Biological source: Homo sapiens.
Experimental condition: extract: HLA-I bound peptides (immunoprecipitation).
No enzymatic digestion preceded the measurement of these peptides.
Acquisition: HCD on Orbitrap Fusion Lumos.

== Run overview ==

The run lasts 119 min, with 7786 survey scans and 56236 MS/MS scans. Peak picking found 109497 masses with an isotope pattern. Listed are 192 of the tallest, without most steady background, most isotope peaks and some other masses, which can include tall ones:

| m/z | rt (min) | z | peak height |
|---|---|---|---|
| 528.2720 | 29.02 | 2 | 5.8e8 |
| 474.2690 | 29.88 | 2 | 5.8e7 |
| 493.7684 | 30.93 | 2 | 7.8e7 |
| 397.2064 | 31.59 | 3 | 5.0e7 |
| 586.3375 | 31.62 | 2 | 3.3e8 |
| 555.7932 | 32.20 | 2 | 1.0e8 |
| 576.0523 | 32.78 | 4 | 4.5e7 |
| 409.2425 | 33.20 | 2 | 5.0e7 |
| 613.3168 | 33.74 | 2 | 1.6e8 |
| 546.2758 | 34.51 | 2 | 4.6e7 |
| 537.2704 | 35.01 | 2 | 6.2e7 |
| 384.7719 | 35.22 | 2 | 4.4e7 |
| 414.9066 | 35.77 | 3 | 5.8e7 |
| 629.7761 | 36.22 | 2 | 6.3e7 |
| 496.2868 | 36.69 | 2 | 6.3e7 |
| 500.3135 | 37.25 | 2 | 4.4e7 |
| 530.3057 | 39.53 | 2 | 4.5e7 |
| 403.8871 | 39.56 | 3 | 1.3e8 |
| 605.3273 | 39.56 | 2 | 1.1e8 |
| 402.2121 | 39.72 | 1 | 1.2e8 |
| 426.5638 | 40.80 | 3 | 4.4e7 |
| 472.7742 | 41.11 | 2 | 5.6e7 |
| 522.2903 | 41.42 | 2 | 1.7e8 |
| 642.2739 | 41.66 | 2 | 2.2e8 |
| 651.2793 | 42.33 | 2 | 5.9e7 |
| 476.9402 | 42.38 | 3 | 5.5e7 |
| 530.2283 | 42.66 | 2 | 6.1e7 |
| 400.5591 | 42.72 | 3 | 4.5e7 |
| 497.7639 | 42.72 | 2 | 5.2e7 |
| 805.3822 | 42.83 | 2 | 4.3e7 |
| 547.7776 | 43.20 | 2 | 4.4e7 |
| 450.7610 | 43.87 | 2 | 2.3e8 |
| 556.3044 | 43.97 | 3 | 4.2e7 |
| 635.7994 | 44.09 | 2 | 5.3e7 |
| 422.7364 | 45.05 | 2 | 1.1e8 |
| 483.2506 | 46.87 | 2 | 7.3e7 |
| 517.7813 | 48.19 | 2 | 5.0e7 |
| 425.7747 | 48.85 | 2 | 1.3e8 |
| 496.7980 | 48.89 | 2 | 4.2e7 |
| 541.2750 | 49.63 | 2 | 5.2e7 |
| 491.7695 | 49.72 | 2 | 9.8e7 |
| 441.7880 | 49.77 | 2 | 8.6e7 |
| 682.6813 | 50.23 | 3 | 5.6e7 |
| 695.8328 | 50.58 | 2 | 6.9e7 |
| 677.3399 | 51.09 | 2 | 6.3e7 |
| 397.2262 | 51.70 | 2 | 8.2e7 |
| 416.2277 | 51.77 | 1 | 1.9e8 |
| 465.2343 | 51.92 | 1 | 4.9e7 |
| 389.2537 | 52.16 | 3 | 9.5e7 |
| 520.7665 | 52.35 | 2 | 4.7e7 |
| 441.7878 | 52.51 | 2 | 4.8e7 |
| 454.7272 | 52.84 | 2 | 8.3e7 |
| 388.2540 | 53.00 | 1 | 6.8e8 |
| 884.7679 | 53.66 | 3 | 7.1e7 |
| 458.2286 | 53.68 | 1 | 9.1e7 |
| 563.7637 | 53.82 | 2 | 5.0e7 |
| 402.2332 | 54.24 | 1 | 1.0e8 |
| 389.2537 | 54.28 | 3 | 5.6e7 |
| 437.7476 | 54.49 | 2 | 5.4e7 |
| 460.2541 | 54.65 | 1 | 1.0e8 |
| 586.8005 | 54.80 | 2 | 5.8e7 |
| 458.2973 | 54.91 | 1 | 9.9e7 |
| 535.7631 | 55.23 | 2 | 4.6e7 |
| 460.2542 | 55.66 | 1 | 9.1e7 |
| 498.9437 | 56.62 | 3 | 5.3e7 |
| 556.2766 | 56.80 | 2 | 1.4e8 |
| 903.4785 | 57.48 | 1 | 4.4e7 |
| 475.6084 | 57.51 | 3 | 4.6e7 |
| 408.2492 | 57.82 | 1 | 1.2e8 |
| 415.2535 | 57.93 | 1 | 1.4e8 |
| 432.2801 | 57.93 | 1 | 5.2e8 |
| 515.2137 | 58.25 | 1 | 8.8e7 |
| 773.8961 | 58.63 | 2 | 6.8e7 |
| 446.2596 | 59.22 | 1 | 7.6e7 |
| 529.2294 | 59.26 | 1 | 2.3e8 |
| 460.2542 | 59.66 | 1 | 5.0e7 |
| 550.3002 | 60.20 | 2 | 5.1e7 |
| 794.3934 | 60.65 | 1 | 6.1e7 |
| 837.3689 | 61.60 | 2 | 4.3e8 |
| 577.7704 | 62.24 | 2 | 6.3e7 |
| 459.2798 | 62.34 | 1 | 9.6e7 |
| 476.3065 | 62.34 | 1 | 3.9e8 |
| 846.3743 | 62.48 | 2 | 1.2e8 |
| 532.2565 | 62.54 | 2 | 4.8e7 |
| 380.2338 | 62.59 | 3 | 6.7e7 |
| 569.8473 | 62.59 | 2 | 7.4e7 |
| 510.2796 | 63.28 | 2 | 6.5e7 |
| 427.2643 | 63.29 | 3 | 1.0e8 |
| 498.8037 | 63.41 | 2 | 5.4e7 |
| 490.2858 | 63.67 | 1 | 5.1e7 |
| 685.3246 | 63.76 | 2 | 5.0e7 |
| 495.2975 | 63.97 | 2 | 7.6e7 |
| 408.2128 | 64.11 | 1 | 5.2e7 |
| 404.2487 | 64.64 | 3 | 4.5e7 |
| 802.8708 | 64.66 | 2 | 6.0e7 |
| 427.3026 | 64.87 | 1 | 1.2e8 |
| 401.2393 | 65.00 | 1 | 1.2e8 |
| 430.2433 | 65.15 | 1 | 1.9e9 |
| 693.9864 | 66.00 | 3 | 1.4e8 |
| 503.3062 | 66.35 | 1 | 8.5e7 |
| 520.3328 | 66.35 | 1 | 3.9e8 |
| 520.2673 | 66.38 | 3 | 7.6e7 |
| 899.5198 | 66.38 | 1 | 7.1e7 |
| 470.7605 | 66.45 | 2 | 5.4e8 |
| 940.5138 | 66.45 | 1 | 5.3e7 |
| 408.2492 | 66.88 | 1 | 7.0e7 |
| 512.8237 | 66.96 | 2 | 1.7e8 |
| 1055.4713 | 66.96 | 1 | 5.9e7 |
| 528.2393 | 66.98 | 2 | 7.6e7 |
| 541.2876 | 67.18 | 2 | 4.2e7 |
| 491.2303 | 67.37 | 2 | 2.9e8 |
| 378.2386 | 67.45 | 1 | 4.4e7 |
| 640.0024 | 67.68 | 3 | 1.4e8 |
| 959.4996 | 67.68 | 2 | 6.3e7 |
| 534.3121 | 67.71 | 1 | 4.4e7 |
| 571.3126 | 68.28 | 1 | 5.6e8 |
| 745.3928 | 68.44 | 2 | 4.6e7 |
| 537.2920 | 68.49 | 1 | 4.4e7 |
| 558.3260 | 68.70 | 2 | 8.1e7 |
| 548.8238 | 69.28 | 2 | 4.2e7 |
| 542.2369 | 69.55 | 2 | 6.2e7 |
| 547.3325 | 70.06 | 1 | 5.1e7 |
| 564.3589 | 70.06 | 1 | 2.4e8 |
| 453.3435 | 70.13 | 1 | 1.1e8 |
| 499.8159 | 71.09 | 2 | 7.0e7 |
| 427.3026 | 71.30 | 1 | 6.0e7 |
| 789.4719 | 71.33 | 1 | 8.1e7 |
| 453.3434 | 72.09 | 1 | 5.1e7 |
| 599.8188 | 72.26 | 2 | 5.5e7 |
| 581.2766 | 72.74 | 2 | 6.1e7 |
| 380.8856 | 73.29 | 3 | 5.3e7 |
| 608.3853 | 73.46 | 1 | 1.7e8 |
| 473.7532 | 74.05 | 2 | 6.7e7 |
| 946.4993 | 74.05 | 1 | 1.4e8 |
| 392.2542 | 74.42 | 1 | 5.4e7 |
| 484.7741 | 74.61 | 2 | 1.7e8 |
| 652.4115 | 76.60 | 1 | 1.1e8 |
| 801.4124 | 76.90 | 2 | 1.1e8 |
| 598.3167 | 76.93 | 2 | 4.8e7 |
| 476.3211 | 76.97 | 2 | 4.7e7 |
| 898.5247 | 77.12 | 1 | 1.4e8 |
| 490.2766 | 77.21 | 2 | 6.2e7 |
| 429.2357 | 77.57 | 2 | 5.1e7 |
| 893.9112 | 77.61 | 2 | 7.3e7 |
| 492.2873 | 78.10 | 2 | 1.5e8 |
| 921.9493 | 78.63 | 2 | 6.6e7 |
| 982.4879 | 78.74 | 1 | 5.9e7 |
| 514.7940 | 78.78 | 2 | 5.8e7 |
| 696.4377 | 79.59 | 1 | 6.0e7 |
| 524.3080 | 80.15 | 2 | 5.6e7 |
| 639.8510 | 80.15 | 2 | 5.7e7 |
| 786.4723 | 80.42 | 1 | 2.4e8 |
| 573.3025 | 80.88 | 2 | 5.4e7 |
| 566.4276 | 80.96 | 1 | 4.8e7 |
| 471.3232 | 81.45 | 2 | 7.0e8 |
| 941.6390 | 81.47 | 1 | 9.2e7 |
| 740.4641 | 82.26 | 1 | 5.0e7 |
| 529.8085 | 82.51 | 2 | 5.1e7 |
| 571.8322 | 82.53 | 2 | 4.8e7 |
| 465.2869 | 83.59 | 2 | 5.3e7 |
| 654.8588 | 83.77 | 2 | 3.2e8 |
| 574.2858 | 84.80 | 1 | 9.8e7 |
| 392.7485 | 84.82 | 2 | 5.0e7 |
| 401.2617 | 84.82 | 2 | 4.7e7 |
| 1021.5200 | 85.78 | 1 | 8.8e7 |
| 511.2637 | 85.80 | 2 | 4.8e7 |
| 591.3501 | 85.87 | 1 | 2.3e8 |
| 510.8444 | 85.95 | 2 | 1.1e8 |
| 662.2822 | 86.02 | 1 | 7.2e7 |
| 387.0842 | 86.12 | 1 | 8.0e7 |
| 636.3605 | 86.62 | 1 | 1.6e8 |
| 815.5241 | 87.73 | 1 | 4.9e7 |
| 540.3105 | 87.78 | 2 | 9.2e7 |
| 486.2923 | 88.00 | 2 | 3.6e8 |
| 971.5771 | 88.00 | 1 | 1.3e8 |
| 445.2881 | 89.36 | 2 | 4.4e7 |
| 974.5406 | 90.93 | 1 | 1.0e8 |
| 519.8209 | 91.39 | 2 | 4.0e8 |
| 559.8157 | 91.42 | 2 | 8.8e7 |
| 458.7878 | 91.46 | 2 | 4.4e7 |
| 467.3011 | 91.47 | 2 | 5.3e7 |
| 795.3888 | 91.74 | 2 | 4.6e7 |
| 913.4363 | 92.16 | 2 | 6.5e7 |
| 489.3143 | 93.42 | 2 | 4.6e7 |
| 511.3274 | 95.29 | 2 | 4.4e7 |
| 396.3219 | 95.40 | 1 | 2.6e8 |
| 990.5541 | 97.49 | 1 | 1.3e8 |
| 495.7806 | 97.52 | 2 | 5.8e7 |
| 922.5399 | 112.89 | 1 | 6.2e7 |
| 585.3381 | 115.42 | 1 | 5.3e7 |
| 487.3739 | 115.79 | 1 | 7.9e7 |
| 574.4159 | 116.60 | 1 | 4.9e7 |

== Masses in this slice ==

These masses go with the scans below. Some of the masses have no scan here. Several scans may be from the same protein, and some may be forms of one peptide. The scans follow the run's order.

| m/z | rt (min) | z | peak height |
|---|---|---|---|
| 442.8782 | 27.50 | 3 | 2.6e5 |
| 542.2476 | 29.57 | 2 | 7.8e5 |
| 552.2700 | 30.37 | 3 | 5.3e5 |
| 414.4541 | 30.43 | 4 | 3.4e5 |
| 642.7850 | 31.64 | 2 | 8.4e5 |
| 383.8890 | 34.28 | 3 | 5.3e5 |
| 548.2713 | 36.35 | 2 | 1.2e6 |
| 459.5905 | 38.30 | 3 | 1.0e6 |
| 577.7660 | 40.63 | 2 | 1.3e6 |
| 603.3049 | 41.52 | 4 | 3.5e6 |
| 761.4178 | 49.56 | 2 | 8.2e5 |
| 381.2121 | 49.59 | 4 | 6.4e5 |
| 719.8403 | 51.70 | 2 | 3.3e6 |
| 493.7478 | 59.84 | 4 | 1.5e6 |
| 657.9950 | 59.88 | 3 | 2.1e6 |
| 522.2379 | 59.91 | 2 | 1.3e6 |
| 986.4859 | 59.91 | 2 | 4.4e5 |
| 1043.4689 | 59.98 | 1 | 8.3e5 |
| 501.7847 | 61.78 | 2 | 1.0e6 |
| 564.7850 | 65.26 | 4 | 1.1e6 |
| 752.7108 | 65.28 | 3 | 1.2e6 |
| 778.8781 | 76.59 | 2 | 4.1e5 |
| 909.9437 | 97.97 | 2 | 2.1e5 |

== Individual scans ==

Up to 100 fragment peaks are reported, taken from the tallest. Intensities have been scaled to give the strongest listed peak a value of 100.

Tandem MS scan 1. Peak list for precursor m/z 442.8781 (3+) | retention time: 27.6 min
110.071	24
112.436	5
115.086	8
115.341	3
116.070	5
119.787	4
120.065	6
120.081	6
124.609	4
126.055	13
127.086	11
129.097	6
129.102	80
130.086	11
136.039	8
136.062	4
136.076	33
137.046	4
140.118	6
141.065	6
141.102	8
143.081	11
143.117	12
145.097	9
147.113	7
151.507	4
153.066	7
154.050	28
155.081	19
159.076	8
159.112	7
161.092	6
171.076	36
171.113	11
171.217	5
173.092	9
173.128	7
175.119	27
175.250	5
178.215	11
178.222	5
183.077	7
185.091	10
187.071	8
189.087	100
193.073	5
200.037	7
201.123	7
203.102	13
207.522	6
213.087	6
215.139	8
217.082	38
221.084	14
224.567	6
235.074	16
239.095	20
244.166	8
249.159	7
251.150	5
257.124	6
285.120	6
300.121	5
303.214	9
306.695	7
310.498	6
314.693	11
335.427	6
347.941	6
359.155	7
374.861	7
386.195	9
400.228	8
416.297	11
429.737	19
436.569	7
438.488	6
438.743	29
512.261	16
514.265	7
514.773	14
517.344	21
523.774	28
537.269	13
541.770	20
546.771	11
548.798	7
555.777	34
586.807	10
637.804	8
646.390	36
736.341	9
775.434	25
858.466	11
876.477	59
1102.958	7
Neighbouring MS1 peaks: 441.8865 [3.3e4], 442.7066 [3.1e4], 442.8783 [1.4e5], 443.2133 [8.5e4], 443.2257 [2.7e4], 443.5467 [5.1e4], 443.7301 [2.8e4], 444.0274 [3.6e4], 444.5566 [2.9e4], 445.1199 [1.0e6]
Candidate: SESM(+15.99)TEETLKR
How sure: 99%
Competing matches: n/a
From: Carbamoyl-phosphate synthase [ammonia], mitochondrial (CPS1, P31327)
Fragment annotation: 175.119 (y1+), 189.087 (a2+), 217.082 (b2+), 303.214 (y2+), 314.693 (y5-H2O++), 416.297 (y3+), 429.737 (y7-H2O++), 438.743 (y7++), 512.261 (y8++), 517.344 (y4+), 523.774 (y9-CH4SO++), 546.771 (y9-H2O++), 555.777 (y9++), 646.390 (y5+), 775.434 (y6+), 858.466 (y7-H2O+), 876.477 (y7+)

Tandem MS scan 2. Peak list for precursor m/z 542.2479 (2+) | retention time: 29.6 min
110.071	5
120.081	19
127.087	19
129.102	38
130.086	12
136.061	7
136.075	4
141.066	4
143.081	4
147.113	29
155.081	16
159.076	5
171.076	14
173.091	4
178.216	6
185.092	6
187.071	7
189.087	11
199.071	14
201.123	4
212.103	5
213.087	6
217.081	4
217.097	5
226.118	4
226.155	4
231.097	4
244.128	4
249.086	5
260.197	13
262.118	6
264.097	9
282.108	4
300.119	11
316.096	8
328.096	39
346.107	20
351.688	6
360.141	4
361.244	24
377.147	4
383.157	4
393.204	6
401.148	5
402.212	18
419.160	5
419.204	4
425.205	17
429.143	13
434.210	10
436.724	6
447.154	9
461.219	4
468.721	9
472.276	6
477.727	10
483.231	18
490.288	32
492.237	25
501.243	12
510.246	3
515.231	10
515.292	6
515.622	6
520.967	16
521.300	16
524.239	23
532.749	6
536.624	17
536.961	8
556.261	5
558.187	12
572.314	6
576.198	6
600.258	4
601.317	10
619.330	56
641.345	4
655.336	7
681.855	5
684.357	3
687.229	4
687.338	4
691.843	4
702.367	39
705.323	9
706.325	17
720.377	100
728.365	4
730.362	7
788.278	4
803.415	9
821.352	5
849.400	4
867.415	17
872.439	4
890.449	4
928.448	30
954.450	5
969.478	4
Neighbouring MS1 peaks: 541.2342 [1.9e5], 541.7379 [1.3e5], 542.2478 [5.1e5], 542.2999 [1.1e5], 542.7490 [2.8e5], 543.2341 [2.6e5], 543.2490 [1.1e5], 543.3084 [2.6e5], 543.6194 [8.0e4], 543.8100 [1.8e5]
Candidate: ESM(+15.99)TEETLK
How sure: 99%
Competing matches: n/a
From: Carbamoyl-phosphate synthase [ammonia], mitochondrial (CPS1, P31327)
Fragment annotation: 129.102 (y1-H2O+), 130.086 (y1-NH3+), 147.113 (y1+), 189.087 (a2+), 199.071 (b2-H2O+), 213.087 (int TE-H2O), 217.081 (b2+), 231.097 (int TE), 260.197 (y2+), 300.119 (b3-CH4SO+), 346.107 (b3-H2O+), 351.688 (y6-H2O++), 360.141 (int TEE), 361.244 (y3+), 402.212 (y7-CH4SO++), 425.205 (y7-H2O++), 434.210 (y7++), 447.154 (b4-H2O+), 468.721 (y8-H2O++), 472.276 (y4-H2O+), 477.727 (y8++), 490.288 (y4+), 510.246 (precursor-CH4SO++), 576.198 (b5-H2O+), 601.317 (y5-H2O+), 619.330 (y5+), 702.367 (y6-H2O+), 720.377 (y6+), 803.415 (y7-CH4SO+), 849.400 (y7-H2O+), 867.415 (y7+), 890.449 (y8-CH4SO+), 954.450 (y8+)

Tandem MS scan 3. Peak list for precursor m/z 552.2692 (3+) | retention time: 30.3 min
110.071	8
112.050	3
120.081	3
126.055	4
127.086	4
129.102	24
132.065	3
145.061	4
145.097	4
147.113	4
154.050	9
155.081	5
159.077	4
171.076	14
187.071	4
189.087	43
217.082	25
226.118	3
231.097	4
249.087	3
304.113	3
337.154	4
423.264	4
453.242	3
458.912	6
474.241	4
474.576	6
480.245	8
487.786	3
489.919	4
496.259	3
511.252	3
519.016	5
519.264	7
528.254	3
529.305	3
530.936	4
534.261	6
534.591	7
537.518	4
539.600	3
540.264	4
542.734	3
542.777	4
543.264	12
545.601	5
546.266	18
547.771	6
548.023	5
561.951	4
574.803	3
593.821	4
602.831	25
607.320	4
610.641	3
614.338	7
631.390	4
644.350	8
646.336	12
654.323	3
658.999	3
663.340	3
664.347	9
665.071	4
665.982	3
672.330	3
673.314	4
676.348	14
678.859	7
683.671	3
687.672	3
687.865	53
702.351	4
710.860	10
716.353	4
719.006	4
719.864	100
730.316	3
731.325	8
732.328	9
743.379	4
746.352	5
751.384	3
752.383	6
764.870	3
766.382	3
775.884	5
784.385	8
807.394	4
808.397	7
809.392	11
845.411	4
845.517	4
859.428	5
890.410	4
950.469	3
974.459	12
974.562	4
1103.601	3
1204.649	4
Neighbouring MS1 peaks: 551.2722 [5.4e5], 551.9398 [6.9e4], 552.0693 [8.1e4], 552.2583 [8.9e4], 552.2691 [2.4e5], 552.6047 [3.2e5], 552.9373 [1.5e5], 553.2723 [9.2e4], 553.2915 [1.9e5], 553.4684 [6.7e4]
Against scan 1, the neutral mass is about 328.17 Da heavier. Shared peaks include that scan's b2+. Shifted by that mass: scan 1's y2+ to 631.390 (y5+ here), y4+ to 845.517 (y7+ here), y5+ to 974.562 (y8+ here), y6+ to 1103.601 (y9+ here), y7+ to 1204.649 (y10+ here).
Candidate: SESM(+15.99)TEETLKRAKE
How sure: 99%
Competing matches: n/a
From: Carbamoyl-phosphate synthase [ammonia], mitochondrial (CPS1, P31327)
Fragment annotation: 189.087 (a2+), 217.082 (b2+), 304.113 (b3+), 423.264 (y7++), 480.245 (y12+++), 487.786 (y8++), 530.936 (precursor-CH4SO+++), 546.266 (precursor-H2O+++), 593.821 (y10-H2O++), 602.831 (y10++), 631.390 (y5+), 644.350 (y11-CH4SO++), 676.348 (y11++), 687.865 (y12-CH4SO++), 710.860 (y12-H2O++), 719.864 (y12++), 752.383 (y13-CH4SO++), 784.385 (y13++), 845.517 (y7+), 974.562 (y8+), 1103.601 (y9+), 1204.649 (y10+)

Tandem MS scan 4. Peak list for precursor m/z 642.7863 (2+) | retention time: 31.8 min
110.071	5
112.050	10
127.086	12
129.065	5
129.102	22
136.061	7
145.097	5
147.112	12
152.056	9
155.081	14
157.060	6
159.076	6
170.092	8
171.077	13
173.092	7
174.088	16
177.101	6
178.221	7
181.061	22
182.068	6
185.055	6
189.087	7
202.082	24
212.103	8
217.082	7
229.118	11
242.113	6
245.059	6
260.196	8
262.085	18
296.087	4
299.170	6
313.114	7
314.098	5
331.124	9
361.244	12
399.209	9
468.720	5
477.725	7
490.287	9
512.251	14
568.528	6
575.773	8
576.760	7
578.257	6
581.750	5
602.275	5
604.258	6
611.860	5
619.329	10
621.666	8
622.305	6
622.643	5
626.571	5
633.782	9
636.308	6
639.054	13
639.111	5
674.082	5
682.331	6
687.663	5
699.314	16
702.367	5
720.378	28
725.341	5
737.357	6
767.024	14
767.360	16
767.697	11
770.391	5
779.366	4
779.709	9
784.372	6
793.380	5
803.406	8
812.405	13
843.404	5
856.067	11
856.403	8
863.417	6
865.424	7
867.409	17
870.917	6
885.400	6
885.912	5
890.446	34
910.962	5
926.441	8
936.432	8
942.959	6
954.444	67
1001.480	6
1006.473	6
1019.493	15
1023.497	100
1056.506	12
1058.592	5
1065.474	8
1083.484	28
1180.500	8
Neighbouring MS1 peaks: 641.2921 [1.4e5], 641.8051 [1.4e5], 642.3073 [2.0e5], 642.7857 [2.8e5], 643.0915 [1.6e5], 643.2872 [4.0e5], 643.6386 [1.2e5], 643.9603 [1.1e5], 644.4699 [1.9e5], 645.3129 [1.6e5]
Against scan 2, the neutral mass is about 201.08 Da heavier. Shared peaks include scan 2's y2+, y3+, y4+, y5+, y6+, y7+, y8+ and y8++.
Candidate: NSESM(+15.99)TEETLK
How sure: 99%
Competing matches: n/a
From: Carbamoyl-phosphate synthase [ammonia], mitochondrial (CPS1, P31327)
Fragment annotation: 129.102 (y1-H2O+), 147.112 (y1+), 174.088 (a2+), 185.055 (b2-NH3+), 202.082 (b2+), 260.196 (y2+), 313.114 (b3-H2O+), 314.098 (b3-NH3+), 331.124 (b3+), 361.244 (y3+), 468.720 (y8-H2O++), 477.725 (y8++), 490.287 (y4+), 576.760 (y10-H2O++), 619.329 (y5+), 633.782 (precursor-H2O++), 702.367 (y6-H2O+), 720.378 (y6+), 867.409 (y7+), 890.446 (y8-CH4SO+), 936.432 (y8-H2O+), 954.444 (y8+), 1019.493 (y9-CH4SO+), 1065.474 (y9-H2O+), 1083.484 (y9+)

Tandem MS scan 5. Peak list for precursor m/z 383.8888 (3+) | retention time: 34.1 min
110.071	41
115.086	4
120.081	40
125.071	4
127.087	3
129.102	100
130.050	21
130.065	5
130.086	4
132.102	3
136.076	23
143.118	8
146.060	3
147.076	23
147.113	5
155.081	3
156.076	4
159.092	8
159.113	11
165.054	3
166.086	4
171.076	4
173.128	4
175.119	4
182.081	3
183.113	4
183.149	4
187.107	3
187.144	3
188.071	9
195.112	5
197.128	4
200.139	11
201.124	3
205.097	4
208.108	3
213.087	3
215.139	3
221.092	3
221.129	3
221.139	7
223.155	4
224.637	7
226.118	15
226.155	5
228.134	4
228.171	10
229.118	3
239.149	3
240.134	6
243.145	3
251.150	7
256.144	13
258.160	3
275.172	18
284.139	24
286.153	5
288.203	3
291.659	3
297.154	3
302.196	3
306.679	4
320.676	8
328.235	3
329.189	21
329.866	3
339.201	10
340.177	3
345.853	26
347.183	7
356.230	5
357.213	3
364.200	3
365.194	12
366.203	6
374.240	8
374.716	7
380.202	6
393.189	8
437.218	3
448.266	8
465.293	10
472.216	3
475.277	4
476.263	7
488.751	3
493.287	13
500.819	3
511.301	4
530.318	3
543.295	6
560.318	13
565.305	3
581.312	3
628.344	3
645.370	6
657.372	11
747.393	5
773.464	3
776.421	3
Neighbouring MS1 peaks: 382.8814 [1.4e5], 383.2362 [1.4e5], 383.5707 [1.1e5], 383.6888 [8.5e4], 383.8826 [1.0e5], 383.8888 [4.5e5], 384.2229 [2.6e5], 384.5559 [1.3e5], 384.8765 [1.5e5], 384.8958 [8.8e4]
Candidate: KNIHPWVKQ
How sure: 99%
Competing matches: n/a
From: Carbamoyl-phosphate synthase [ammonia], mitochondrial (CPS1, P31327)
Fragment annotation: 110.071 (H immonium), 130.050 (y1-NH3+), 147.076 (y1+), 159.092 (W immonium), 226.118 (b2-NH3+), 243.145 (b2+), 275.172 (y2+), 320.676 (y5-NH3++), 328.235 (a3+), 329.189 (y5++), 339.201 (b3-NH3+), 356.230 (b3+), 357.213 (y3-NH3+), 365.194 (int NIH), 374.240 (y3+), 380.202 (b6-NH3++), 465.293 (a4+), 475.277 (b4-H2O+), 476.263 (b4-NH3+), 493.287 (b4+), 511.301 (int PWVK), 543.295 (y4-NH3+), 560.318 (y4+), 657.372 (y5+), 776.421 (b6+)

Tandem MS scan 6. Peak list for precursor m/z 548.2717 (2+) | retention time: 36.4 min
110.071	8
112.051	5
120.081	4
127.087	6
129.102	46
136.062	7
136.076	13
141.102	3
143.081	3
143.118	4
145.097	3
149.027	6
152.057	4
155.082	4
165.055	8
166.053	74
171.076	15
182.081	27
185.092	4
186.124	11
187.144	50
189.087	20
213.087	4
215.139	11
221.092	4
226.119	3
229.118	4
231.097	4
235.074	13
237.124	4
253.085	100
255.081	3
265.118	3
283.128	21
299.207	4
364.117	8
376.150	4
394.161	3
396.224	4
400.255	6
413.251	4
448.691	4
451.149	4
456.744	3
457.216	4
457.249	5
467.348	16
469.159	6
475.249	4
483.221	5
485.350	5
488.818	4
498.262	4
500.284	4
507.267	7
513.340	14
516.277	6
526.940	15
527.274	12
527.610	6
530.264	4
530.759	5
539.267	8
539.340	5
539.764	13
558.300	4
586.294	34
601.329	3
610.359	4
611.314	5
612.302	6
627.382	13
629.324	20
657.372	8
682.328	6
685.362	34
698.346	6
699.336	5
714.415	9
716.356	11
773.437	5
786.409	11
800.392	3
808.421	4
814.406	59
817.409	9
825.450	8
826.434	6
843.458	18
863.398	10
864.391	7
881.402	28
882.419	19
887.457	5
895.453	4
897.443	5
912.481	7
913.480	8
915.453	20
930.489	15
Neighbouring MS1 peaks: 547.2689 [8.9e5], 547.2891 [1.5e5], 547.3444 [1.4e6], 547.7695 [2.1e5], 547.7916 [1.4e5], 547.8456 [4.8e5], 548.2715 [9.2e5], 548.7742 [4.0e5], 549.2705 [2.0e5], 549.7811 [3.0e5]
Candidate: TLKGLNSESM(+15.99)
How sure: 99%
Competing matches: n/a
From: Carbamoyl-phosphate synthase [ammonia], mitochondrial (CPS1, P31327)
Fragment annotation: 166.053 (y1+), 187.144 (a2+), 189.087 (y2-CH4SO+), 215.139 (b2+), 235.074 (y2-H2O+), 253.085 (y2+), 299.207 (int LKG), 364.117 (y3-H2O+), 400.255 (b4+), 413.251 (int KGLN), 451.149 (y4-H2O+), 456.744 (b9-H2O++), 469.159 (y4+), 513.340 (b5+), 539.267 (precursor-H2O++), 610.359 (b6-NH3+), 627.382 (b6+), 714.415 (b7+), 817.409 (y8-CH4SO+), 825.450 (b8-H2O+), 826.434 (b8-NH3+), 843.458 (b8+), 863.398 (y8-H2O+), 881.402 (y8+), 912.481 (b9-H2O+), 913.480 (b9-H2O+ M+1), 930.489 (b9+)
Likely interfering peptide: RTAQEVETY (2+, m/z 548.77): 182.081 (y1+), 283.128 (y2+), 457.249 (b4+), 586.294 (b5+), 685.362 (b6+), 814.406 (b7+), 915.453 (b8+)

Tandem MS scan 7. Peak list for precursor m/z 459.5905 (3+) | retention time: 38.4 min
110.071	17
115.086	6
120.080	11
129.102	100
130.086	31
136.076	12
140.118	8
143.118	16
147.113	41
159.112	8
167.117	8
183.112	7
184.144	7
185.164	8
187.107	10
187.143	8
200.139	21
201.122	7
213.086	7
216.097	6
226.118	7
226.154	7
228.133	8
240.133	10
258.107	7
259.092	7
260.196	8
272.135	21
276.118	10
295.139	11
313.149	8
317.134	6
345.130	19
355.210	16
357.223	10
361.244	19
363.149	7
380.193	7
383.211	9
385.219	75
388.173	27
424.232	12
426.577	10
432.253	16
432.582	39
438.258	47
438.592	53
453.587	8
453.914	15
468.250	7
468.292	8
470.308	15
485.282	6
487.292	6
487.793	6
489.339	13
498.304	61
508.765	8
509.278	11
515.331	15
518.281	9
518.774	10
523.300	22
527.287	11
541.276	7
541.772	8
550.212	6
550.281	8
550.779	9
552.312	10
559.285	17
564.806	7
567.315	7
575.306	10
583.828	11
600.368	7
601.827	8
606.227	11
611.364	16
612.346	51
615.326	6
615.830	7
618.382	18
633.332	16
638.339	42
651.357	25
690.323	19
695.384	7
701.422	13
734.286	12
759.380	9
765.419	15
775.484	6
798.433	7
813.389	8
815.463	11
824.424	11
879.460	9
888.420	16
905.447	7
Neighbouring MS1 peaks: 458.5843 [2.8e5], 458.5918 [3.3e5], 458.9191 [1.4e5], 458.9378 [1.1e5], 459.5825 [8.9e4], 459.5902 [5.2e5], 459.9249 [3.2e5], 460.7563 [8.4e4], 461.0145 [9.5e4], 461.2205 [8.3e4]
Candidate: RDILNM(+15.99)EKTLK
How sure: 99%
Competing matches: n/a
From: Carbamoyl-phosphate synthase [ammonia], mitochondrial (CPS1, P31327)
Fragment annotation: 129.102 (y1-H2O+), 130.086 (y1-NH3+), 147.113 (y1+), 260.196 (y2+), 272.135 (b2+), 357.223 (a3+), 361.244 (y3+), 380.193 (b6++), 383.211 (y6++), 385.219 (b3+), 438.258 (precursor-CH4SO+++), 438.592 (precursor-CH4SO+++ M+1), 453.587 (precursor-H2O+++), 453.914 (precursor-NH3+++), 470.308 (a4+), 489.339 (y4+), 498.304 (b4+), 508.765 (b8++), 550.281 (b9-H2O++), 550.779 (b9-NH3++), 559.285 (b9++), 600.368 (y5-H2O+), 601.827 (y10-H2O++), 612.346 (b5+), 615.830 (b10++), 618.382 (y5+), 695.384 (b6-CH4SO+), 701.422 (y6-CH4SO+), 759.380 (b6+), 765.419 (y6+), 815.463 (y7-CH4SO+), 824.424 (b7-CH4SO+), 879.460 (y7+), 888.420 (b7+)

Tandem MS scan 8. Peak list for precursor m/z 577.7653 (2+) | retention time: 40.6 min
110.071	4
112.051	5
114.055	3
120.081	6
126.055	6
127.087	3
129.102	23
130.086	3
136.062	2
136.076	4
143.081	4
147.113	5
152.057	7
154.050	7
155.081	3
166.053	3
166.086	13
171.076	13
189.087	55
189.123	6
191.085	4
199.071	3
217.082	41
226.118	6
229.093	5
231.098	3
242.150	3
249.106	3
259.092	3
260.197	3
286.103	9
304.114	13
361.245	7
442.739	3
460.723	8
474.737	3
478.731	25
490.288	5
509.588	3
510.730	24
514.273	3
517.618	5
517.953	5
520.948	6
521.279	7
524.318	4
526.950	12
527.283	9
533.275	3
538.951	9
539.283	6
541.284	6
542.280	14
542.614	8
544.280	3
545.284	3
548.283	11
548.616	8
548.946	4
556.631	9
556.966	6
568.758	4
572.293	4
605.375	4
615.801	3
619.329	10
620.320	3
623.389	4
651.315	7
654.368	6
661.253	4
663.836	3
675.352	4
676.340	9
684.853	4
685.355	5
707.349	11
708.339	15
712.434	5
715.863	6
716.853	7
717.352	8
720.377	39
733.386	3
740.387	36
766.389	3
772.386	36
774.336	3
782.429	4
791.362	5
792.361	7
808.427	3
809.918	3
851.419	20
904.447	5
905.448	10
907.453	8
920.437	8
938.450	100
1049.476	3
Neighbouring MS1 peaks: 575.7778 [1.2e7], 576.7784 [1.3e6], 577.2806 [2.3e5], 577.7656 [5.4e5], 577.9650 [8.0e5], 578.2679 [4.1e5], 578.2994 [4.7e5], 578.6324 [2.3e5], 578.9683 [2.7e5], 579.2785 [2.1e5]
Against scan 2, this peptide measures about 71.03 Da heavier. The peaks in common include scan 2's y1+, y2+, y3+, y4+, y5+ and y6+. Shifted by that mass: that scan's y7+ to 938.450 (y8+ here).
Candidate: SESMTEETLK
How sure: 99%
Competing matches: n/a
From: Carbamoyl-phosphate synthase [ammonia], mitochondrial (CPS1, P31327)
Fragment annotation: 129.102 (y1-H2O+), 130.086 (y1-NH3+), 147.113 (y1+), 189.087 (a2+), 199.071 (b2-H2O+), 217.082 (b2+), 260.197 (y2+), 286.103 (b3-H2O+), 304.114 (b3+), 361.245 (y3+), 460.723 (y8-H2O++), 490.288 (y4+), 568.758 (precursor-H2O++), 619.329 (y5+), 720.377 (y6+), 851.419 (y7+), 920.437 (y8-H2O+), 938.450 (y8+), 1049.476 (y9-H2O+)

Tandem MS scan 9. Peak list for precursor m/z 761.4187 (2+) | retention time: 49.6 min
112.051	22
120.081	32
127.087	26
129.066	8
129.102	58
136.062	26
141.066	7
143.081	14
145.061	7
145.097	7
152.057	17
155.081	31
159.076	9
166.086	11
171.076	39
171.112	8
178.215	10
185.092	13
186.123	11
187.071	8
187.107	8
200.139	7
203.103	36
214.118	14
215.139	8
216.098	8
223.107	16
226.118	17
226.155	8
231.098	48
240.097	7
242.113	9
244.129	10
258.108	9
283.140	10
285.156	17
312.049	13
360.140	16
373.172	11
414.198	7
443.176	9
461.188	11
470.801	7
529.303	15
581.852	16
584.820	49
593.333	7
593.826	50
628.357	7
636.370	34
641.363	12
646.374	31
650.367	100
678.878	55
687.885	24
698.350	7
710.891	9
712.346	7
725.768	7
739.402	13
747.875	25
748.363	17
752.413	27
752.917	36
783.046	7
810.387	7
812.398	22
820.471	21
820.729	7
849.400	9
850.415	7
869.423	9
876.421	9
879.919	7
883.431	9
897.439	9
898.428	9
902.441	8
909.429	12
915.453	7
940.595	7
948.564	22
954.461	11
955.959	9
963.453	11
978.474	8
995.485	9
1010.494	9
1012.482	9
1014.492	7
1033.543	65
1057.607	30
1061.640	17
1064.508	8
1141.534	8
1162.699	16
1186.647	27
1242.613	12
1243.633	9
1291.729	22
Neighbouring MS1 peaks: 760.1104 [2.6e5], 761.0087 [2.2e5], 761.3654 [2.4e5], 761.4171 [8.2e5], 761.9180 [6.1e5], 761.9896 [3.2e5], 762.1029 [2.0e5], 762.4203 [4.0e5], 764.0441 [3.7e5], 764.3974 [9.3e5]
Candidate: TEETLKRAKEIGF
How sure: 99%
Competing matches: n/a
From: Carbamoyl-phosphate synthase [ammonia], mitochondrial (CPS1, P31327)
Fragment annotation: 120.081 (F immonium), 166.086 (y1+), 171.112 (int IG), 200.139 (int AK), 203.103 (a2+), 215.139 (int TL), 223.107 (y2+), 231.098 (b2+), 360.140 (b3+), 443.176 (b4-H2O+), 461.188 (b4+), 529.303 (b9++), 581.852 (y10++), 584.820 (b10-H2O++), 593.333 (y5+), 593.826 (b10++), 641.363 (b11-H2O++), 646.374 (y11++), 650.367 (b11++), 678.878 (b12++), 710.891 (y12++), 752.413 (precursor-H2O++), 752.917 (precursor-NH3++), 820.471 (y7+), 948.564 (y8+), 1057.607 (b9+), 1061.640 (y9+), 1162.699 (y10+), 1186.647 (b10+), 1291.729 (y11+)

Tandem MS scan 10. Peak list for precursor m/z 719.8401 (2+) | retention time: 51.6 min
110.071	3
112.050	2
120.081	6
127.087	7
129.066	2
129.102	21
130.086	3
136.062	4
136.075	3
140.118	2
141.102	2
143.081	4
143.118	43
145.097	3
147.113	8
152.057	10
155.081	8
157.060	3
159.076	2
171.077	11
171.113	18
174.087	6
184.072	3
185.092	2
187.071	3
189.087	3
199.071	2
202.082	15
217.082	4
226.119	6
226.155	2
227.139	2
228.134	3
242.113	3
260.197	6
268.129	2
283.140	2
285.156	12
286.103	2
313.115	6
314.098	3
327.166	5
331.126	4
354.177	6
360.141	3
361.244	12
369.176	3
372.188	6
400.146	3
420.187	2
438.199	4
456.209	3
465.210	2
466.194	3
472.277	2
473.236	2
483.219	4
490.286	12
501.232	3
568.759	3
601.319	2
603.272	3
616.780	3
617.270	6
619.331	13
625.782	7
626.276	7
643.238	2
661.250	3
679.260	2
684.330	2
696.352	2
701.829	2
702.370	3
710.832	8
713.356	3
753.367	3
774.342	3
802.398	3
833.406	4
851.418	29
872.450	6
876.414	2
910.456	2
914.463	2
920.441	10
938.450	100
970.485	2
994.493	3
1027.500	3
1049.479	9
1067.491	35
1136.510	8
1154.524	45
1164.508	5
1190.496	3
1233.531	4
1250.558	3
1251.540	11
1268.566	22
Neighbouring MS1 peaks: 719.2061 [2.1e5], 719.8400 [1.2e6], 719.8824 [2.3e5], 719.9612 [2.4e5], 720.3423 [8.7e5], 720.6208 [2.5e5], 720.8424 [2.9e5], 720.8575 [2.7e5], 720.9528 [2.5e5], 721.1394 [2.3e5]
Relative to scan 8, the neutral mass is about 284.15 Da heavier. The peaks in common include scan 8's y1+, y2+, y3+, y4+, y5+, y7+ and y8+. Shifted by that mass: scan 8's b2+ to 501.232 (b5+ here).
Candidate: GLNSESMTEETLK
How sure: 99%
Competing matches: n/a
From: Carbamoyl-phosphate synthase [ammonia], mitochondrial (CPS1, P31327)
Fragment annotation: 129.102 (y1-H2O+), 130.086 (y1-NH3+), 143.118 (a2+), 147.113 (y1+), 171.113 (b2+), 174.087 (int NS-CO), 184.072 (int NS-H2O), 189.087 (int SE-CO), 199.071 (int SE-H2O), 202.082 (int NS), 217.082 (int SE), 228.134 (int LN), 260.197 (y2+), 268.129 (b3-NH3+), 285.156 (b3+), 313.115 (int NSE-H2O), 331.126 (int NSE), 354.177 (b4-H2O+), 360.141 (int TEE), 361.244 (y3+), 372.188 (b4+), 472.277 (y4-H2O+), 473.236 (a5+), 483.219 (b5-H2O+), 490.286 (y4+), 501.232 (b5+), 568.759 (y10-H2O++), 601.319 (y5-H2O+), 619.331 (y5+), 625.782 (y11-H2O++), 626.276 (y11-NH3++), 702.370 (y6-H2O+), 710.832 (precursor-H2O++), 833.406 (y7-H2O+), 851.418 (y7+), 920.441 (y8-H2O+), 938.450 (y8+), 1049.479 (y9-H2O+), 1067.491 (y9+), 1136.510 (y10-H2O+), 1154.524 (y10+), 1250.558 (y11-H2O+), 1251.540 (y11-NH3+), 1268.566 (y11+)

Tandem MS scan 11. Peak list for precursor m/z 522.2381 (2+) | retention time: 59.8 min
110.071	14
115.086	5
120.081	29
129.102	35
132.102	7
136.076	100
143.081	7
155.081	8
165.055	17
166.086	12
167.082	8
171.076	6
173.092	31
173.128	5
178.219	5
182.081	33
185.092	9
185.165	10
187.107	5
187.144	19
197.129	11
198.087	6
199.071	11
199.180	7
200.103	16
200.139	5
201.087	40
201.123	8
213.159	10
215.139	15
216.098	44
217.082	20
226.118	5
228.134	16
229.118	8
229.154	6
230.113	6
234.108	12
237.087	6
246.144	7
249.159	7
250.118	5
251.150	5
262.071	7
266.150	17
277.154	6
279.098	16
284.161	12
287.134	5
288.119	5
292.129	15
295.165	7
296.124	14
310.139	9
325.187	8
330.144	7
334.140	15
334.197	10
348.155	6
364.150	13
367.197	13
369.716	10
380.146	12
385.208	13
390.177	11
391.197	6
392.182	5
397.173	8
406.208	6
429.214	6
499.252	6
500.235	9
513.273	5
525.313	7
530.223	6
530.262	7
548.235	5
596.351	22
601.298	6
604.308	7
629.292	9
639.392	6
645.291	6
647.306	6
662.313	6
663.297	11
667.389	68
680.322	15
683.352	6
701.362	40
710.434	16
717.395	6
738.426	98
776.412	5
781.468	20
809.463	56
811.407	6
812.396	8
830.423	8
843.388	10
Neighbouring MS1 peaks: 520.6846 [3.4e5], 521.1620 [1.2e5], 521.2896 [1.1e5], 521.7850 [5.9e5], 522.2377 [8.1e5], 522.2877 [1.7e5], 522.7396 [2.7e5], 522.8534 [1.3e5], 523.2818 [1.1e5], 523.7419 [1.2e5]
Candidate: AEYPSVTNY
How sure: 99%
Competing matches: n/a
From: Carbamoyl-phosphate synthase [ammonia], mitochondrial (CPS1, P31327)
Fragment annotation: 136.076 (Y immonium), 173.092 (a2+), 182.081 (y1+), 201.087 (b2+), 266.150 (int PSV-H2O), 279.098 (y2-NH3+), 284.161 (int PSV), 296.124 (y2+), 330.144 (int YPS-H2O), 348.155 (int YPS), 364.150 (b3+), 380.146 (y3-NH3+), 385.208 (int PSVT), 397.173 (y3+), 499.252 (int PSVTN), 530.223 (b5-H2O+), 548.235 (b5+), 629.292 (b6-H2O+), 647.306 (b6+), 662.313 (y6-H2O+), 663.297 (y6-NH3+), 680.322 (y6+), 843.388 (y7+)

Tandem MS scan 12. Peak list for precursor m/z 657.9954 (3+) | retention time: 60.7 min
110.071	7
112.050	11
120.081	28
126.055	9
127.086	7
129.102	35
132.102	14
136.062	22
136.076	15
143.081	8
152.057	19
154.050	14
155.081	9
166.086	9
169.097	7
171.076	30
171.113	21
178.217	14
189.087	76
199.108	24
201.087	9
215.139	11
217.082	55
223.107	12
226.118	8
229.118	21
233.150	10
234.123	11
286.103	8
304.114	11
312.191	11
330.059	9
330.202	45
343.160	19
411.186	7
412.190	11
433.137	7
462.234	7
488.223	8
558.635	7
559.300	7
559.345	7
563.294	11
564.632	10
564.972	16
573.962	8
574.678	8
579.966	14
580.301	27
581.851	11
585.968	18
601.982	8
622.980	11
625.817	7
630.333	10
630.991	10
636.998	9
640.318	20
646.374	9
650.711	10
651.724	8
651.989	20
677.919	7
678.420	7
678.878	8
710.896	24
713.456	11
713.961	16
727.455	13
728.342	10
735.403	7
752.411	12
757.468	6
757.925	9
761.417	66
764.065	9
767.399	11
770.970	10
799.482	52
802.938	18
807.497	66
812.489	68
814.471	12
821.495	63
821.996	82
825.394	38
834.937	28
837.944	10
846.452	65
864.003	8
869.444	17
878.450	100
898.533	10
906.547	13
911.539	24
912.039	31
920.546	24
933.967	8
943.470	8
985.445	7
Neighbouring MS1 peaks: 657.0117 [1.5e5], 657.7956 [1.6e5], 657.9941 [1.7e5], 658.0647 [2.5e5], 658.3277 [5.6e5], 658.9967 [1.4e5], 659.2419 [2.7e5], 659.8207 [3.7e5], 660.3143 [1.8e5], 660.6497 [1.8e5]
Compared with scan 3, this peptide measures about 317.18 Da heavier. Recurring here: scan 3's b2+ and b3+. Shifted by that mass, divided by the ion's charge: that scan's y7++ to 581.851 (y10++ here), y8++ to 646.374 (y11++ here), y10++ to 761.417 (y13++ here), y11++ to 834.937 (y14++ here), y12++ to 878.450 (y15++ here).
Candidate: SESM(+15.99)TEETLKRAKEIGF
How sure: 99%
Competing matches: n/a
From: Carbamoyl-phosphate synthase [ammonia], mitochondrial (CPS1, P31327)
Fragment annotation: 120.081 (F immonium), 166.086 (y1+), 189.087 (a2+), 217.082 (b2+), 223.107 (y2+), 286.103 (b3-H2O+), 304.114 (b3+), 433.137 (b4-H2O+), 581.851 (y10++), 585.968 (y15+++), 646.374 (y11++), 651.989 (precursor-H2O+++), 710.896 (y12++), 752.411 (y13-H2O++), 761.417 (y13++), 802.938 (y14-CH4SO++), 834.937 (y14++), 846.452 (y15-CH4SO++), 869.444 (y15-H2O++), 878.450 (y15++), 933.967 (y16-H2O++)

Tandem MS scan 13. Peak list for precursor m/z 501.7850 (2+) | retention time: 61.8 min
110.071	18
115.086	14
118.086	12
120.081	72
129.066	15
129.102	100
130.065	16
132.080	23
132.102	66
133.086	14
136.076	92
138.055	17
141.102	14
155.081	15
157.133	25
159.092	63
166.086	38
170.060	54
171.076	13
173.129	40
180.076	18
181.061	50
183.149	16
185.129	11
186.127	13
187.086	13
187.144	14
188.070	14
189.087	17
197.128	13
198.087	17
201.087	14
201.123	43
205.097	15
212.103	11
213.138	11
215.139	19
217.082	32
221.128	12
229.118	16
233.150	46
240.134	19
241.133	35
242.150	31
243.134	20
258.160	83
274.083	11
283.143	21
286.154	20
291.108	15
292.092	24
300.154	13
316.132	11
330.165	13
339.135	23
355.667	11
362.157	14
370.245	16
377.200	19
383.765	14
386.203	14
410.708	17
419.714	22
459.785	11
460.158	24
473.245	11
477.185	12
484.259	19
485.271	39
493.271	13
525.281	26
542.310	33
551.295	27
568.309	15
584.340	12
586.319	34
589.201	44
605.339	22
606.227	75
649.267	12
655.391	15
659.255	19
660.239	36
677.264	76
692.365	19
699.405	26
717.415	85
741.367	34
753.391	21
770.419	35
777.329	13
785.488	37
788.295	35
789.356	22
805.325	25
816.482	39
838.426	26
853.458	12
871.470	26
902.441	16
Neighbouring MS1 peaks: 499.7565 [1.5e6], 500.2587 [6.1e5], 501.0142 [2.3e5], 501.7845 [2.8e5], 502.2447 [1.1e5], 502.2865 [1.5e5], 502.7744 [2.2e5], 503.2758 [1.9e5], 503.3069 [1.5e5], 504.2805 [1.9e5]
Candidate: WVKQIDTL
How sure: 95%
Competing matches: n/a
From: Carbamoyl-phosphate synthase [ammonia], mitochondrial (CPS1, P31327)
Fragment annotation: 132.102 (y1+), 159.092 (W immonium), 215.139 (y2-H2O+), 233.150 (y2+), 258.160 (a2+), 286.154 (b2+), 330.165 (y3-H2O+), 370.245 (int KQI), 377.200 (b6-NH3++), 485.271 (int KQID), 493.271 (precursor-NH3++), 525.281 (b4-NH3+), 542.310 (b4+), 655.391 (b5+), 699.405 (y6-H2O+), 717.415 (y6+), 753.391 (b6-NH3+), 770.419 (b6+), 816.482 (y7+), 853.458 (b7-H2O+), 871.470 (b7+)

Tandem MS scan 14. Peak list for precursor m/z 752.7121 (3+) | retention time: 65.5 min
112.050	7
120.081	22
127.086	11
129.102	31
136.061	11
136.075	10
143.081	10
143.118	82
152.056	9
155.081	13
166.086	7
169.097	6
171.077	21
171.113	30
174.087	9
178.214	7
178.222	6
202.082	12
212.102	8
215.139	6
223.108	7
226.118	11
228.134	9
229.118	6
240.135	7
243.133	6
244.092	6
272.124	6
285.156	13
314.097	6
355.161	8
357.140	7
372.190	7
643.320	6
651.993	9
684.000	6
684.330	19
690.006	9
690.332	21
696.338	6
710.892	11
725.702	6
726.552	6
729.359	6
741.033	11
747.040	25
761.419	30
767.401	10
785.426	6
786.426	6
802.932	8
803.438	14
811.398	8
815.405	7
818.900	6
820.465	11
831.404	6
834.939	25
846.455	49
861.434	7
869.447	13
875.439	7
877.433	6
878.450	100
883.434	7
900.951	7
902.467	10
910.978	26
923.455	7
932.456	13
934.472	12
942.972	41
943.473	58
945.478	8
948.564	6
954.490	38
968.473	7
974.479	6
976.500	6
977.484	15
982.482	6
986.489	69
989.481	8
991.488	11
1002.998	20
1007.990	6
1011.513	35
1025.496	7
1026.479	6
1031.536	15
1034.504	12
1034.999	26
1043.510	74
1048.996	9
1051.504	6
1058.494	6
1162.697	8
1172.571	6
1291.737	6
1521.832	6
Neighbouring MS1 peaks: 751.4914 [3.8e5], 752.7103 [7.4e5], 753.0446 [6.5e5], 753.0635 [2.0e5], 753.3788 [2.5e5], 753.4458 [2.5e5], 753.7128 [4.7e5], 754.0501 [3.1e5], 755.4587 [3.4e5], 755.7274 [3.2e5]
Compared with scan 12, the neutral mass is about 284.15 Da heavier. The peaks in common include scan 12's y1+, y2+, y12++, y13++, y14++ and y15++.
Candidate: GLNSESM(+15.99)TEETLKRAKEIGF
How sure: 99%
Competing matches: n/a
From: Carbamoyl-phosphate synthase [ammonia], mitochondrial (CPS1, P31327)
Fragment annotation: 120.081 (F immonium), 143.118 (a2+), 166.086 (y1+), 171.113 (b2+), 174.087 (int NS-CO), 202.082 (int NS), 215.139 (int TL), 223.108 (y2+), 228.134 (int LN), 243.133 (int EI), 285.156 (b3+), 355.161 (b4-NH3+), 372.190 (b4+), 710.892 (y12++), 747.040 (precursor-NH3+++), 761.419 (y13++), 802.932 (y14-CH4SO++), 803.438 (y7-NH3+), 820.465 (y7+), 834.939 (y14++), 846.455 (y15-CH4SO++), 869.447 (y15-H2O++), 878.450 (y15++), 910.978 (y16-CH4SO++), 942.972 (y16++), 943.473 (y16++ M+1), 948.564 (y8+), 954.490 (y17-CH4SO++), 977.484 (y17-H2O++), 986.489 (y17++), 1011.513 (y18-CH4SO++), 1034.504 (y18-H2O++), 1034.999 (y18-NH3++), 1043.510 (y18++), 1162.697 (y10+), 1291.737 (y11+), 1521.832 (y13+)

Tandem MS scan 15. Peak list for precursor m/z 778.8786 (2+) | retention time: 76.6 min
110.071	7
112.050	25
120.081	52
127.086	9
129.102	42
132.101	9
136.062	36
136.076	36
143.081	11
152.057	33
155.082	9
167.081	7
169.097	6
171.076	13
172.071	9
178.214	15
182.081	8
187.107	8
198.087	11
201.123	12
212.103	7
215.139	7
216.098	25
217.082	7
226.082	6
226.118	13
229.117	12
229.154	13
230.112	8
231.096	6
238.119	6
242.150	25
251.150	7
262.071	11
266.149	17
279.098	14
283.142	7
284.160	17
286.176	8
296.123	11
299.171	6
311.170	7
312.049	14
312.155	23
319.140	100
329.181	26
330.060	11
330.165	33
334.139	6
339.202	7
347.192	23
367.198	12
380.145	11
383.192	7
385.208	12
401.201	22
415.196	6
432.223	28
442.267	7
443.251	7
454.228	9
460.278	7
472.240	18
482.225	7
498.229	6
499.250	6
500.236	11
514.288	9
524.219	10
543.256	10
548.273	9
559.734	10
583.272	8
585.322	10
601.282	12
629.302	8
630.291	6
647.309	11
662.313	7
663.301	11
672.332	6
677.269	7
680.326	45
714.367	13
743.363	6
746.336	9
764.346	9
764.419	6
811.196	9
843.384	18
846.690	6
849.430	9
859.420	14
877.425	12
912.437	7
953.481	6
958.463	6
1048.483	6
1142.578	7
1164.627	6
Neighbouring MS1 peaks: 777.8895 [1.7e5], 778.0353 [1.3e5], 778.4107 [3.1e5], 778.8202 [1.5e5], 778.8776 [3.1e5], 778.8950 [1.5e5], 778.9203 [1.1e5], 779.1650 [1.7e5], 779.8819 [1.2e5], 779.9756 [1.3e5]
Compared with scan 11, this peptide measures about 513.28 Da heavier. Shared peaks include scan 11's y1+, y2+, y6+ and y7+. Shifted by that mass: that scan's b2+ to 714.367 (b7+ here), b3+ to 877.425 (b8+ here).
Candidate: IDTLAAEYPSVTNY
How sure: 99%
Competing matches: n/a
From: Carbamoyl-phosphate synthase [ammonia], mitochondrial (CPS1, P31327)
Fragment annotation: 136.076 (Y immonium), 182.081 (y1+), 201.123 (a2+), 229.117 (b2+), 266.149 (int PSV-H2O), 279.098 (y2-NH3+), 284.160 (int PSV), 286.176 (int TLA), 296.123 (y2+), 312.155 (b3-H2O+), 330.165 (b3+), 380.145 (y3-NH3+), 385.208 (int LAAE), 401.201 (int DTLA), 443.251 (b4+), 499.250 (int PSVTN), 514.288 (b5+), 583.272 (y5+), 585.322 (b6+), 662.313 (y6-H2O+), 663.301 (y6-NH3+), 680.326 (y6+), 714.367 (b7+), 843.384 (y7+), 849.430 (a8+), 859.420 (b8-H2O+), 877.425 (b8+), 1142.578 (b11-H2O+)

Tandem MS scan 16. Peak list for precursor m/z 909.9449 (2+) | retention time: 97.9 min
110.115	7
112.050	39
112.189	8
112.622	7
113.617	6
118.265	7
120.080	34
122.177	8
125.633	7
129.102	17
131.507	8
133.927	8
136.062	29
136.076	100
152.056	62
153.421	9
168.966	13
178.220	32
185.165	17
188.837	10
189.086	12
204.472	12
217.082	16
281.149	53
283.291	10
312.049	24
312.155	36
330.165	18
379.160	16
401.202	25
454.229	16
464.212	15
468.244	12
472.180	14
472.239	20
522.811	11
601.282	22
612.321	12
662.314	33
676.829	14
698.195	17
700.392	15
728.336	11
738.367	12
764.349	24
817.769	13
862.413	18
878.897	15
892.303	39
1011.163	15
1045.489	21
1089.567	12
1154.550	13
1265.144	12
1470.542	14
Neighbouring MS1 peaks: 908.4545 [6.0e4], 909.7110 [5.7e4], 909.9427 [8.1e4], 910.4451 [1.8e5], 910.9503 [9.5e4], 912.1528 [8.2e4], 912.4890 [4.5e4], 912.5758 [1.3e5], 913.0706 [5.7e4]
Candidate: DTLAAEYPSVTNYLYV
How sure: 90%
Competing matches: n/a
From: Carbamoyl-phosphate synthase [ammonia], mitochondrial (CPS1, P31327)
Fragment annotation: 136.076 (Y immonium), 189.086 (a2+), 217.082 (b2+), 281.149 (y2+), 312.155 (b3-H2O+), 330.165 (b3+), 379.160 (int TNY), 401.202 (b4+), 454.229 (b5-H2O+), 472.239 (b5+), 601.282 (b6+), 662.314 (int PSVTNY), 764.349 (b7+)

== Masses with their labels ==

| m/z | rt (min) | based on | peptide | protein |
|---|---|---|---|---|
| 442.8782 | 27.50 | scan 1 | SESM(+15.99)TEETLKR | CPS1 |
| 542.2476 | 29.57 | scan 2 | ESM(+15.99)TEETLK | CPS1 |
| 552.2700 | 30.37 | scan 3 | SESM(+15.99)TEETLKRAKE | CPS1 |
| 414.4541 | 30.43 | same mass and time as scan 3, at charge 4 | SESM(+15.99)TEETLKRAKE | CPS1 |
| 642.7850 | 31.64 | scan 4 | NSESM(+15.99)TEETLK | CPS1 |
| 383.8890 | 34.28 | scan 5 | KNIHPWVKQ | CPS1 |
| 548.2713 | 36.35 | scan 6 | TLKGLNSESM(+15.99) | CPS1 |
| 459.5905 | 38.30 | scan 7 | RDILNM(+15.99)EKTLK | CPS1 |
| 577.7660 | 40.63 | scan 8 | SESMTEETLK | CPS1 |
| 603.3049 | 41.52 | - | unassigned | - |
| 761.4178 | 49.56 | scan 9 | TEETLKRAKEIGF | CPS1 |
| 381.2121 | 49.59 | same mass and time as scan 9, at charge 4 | TEETLKRAKEIGF | CPS1 |
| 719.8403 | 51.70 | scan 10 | GLNSESMTEETLK | CPS1 |
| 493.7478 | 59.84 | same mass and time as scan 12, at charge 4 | SESM(+15.99)TEETLKRAKEIGF | CPS1 |
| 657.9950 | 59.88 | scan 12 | SESM(+15.99)TEETLKRAKEIGF | CPS1 |
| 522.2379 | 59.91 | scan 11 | AEYPSVTNY | CPS1 |
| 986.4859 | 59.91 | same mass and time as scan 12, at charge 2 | SESM(+15.99)TEETLKRAKEIGF | CPS1 |
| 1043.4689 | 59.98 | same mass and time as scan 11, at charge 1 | AEYPSVTNY | CPS1 |
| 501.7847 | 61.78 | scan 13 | WVKQIDTL | CPS1 |
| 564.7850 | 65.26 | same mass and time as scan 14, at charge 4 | GLNSESM(+15.99)TEETLKRAKEIGF | CPS1 |
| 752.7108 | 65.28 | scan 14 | GLNSESM(+15.99)TEETLKRAKEIGF | CPS1 |
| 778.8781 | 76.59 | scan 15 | IDTLAAEYPSVTNY | CPS1 |
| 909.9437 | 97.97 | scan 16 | DTLAAEYPSVTNYLYV | CPS1 |

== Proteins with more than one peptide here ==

- Scans 1, 2, 3, 4, 5, 6, 7, 8, 9, 10, 11, 12, 13, 14, 15 and 16: 16 peptides of Carbamoyl-phosphate synthase [ammonia], mitochondrial (CPS1, P31327). These scans cover residues 882-912 and 935-960 of its 1500 residues.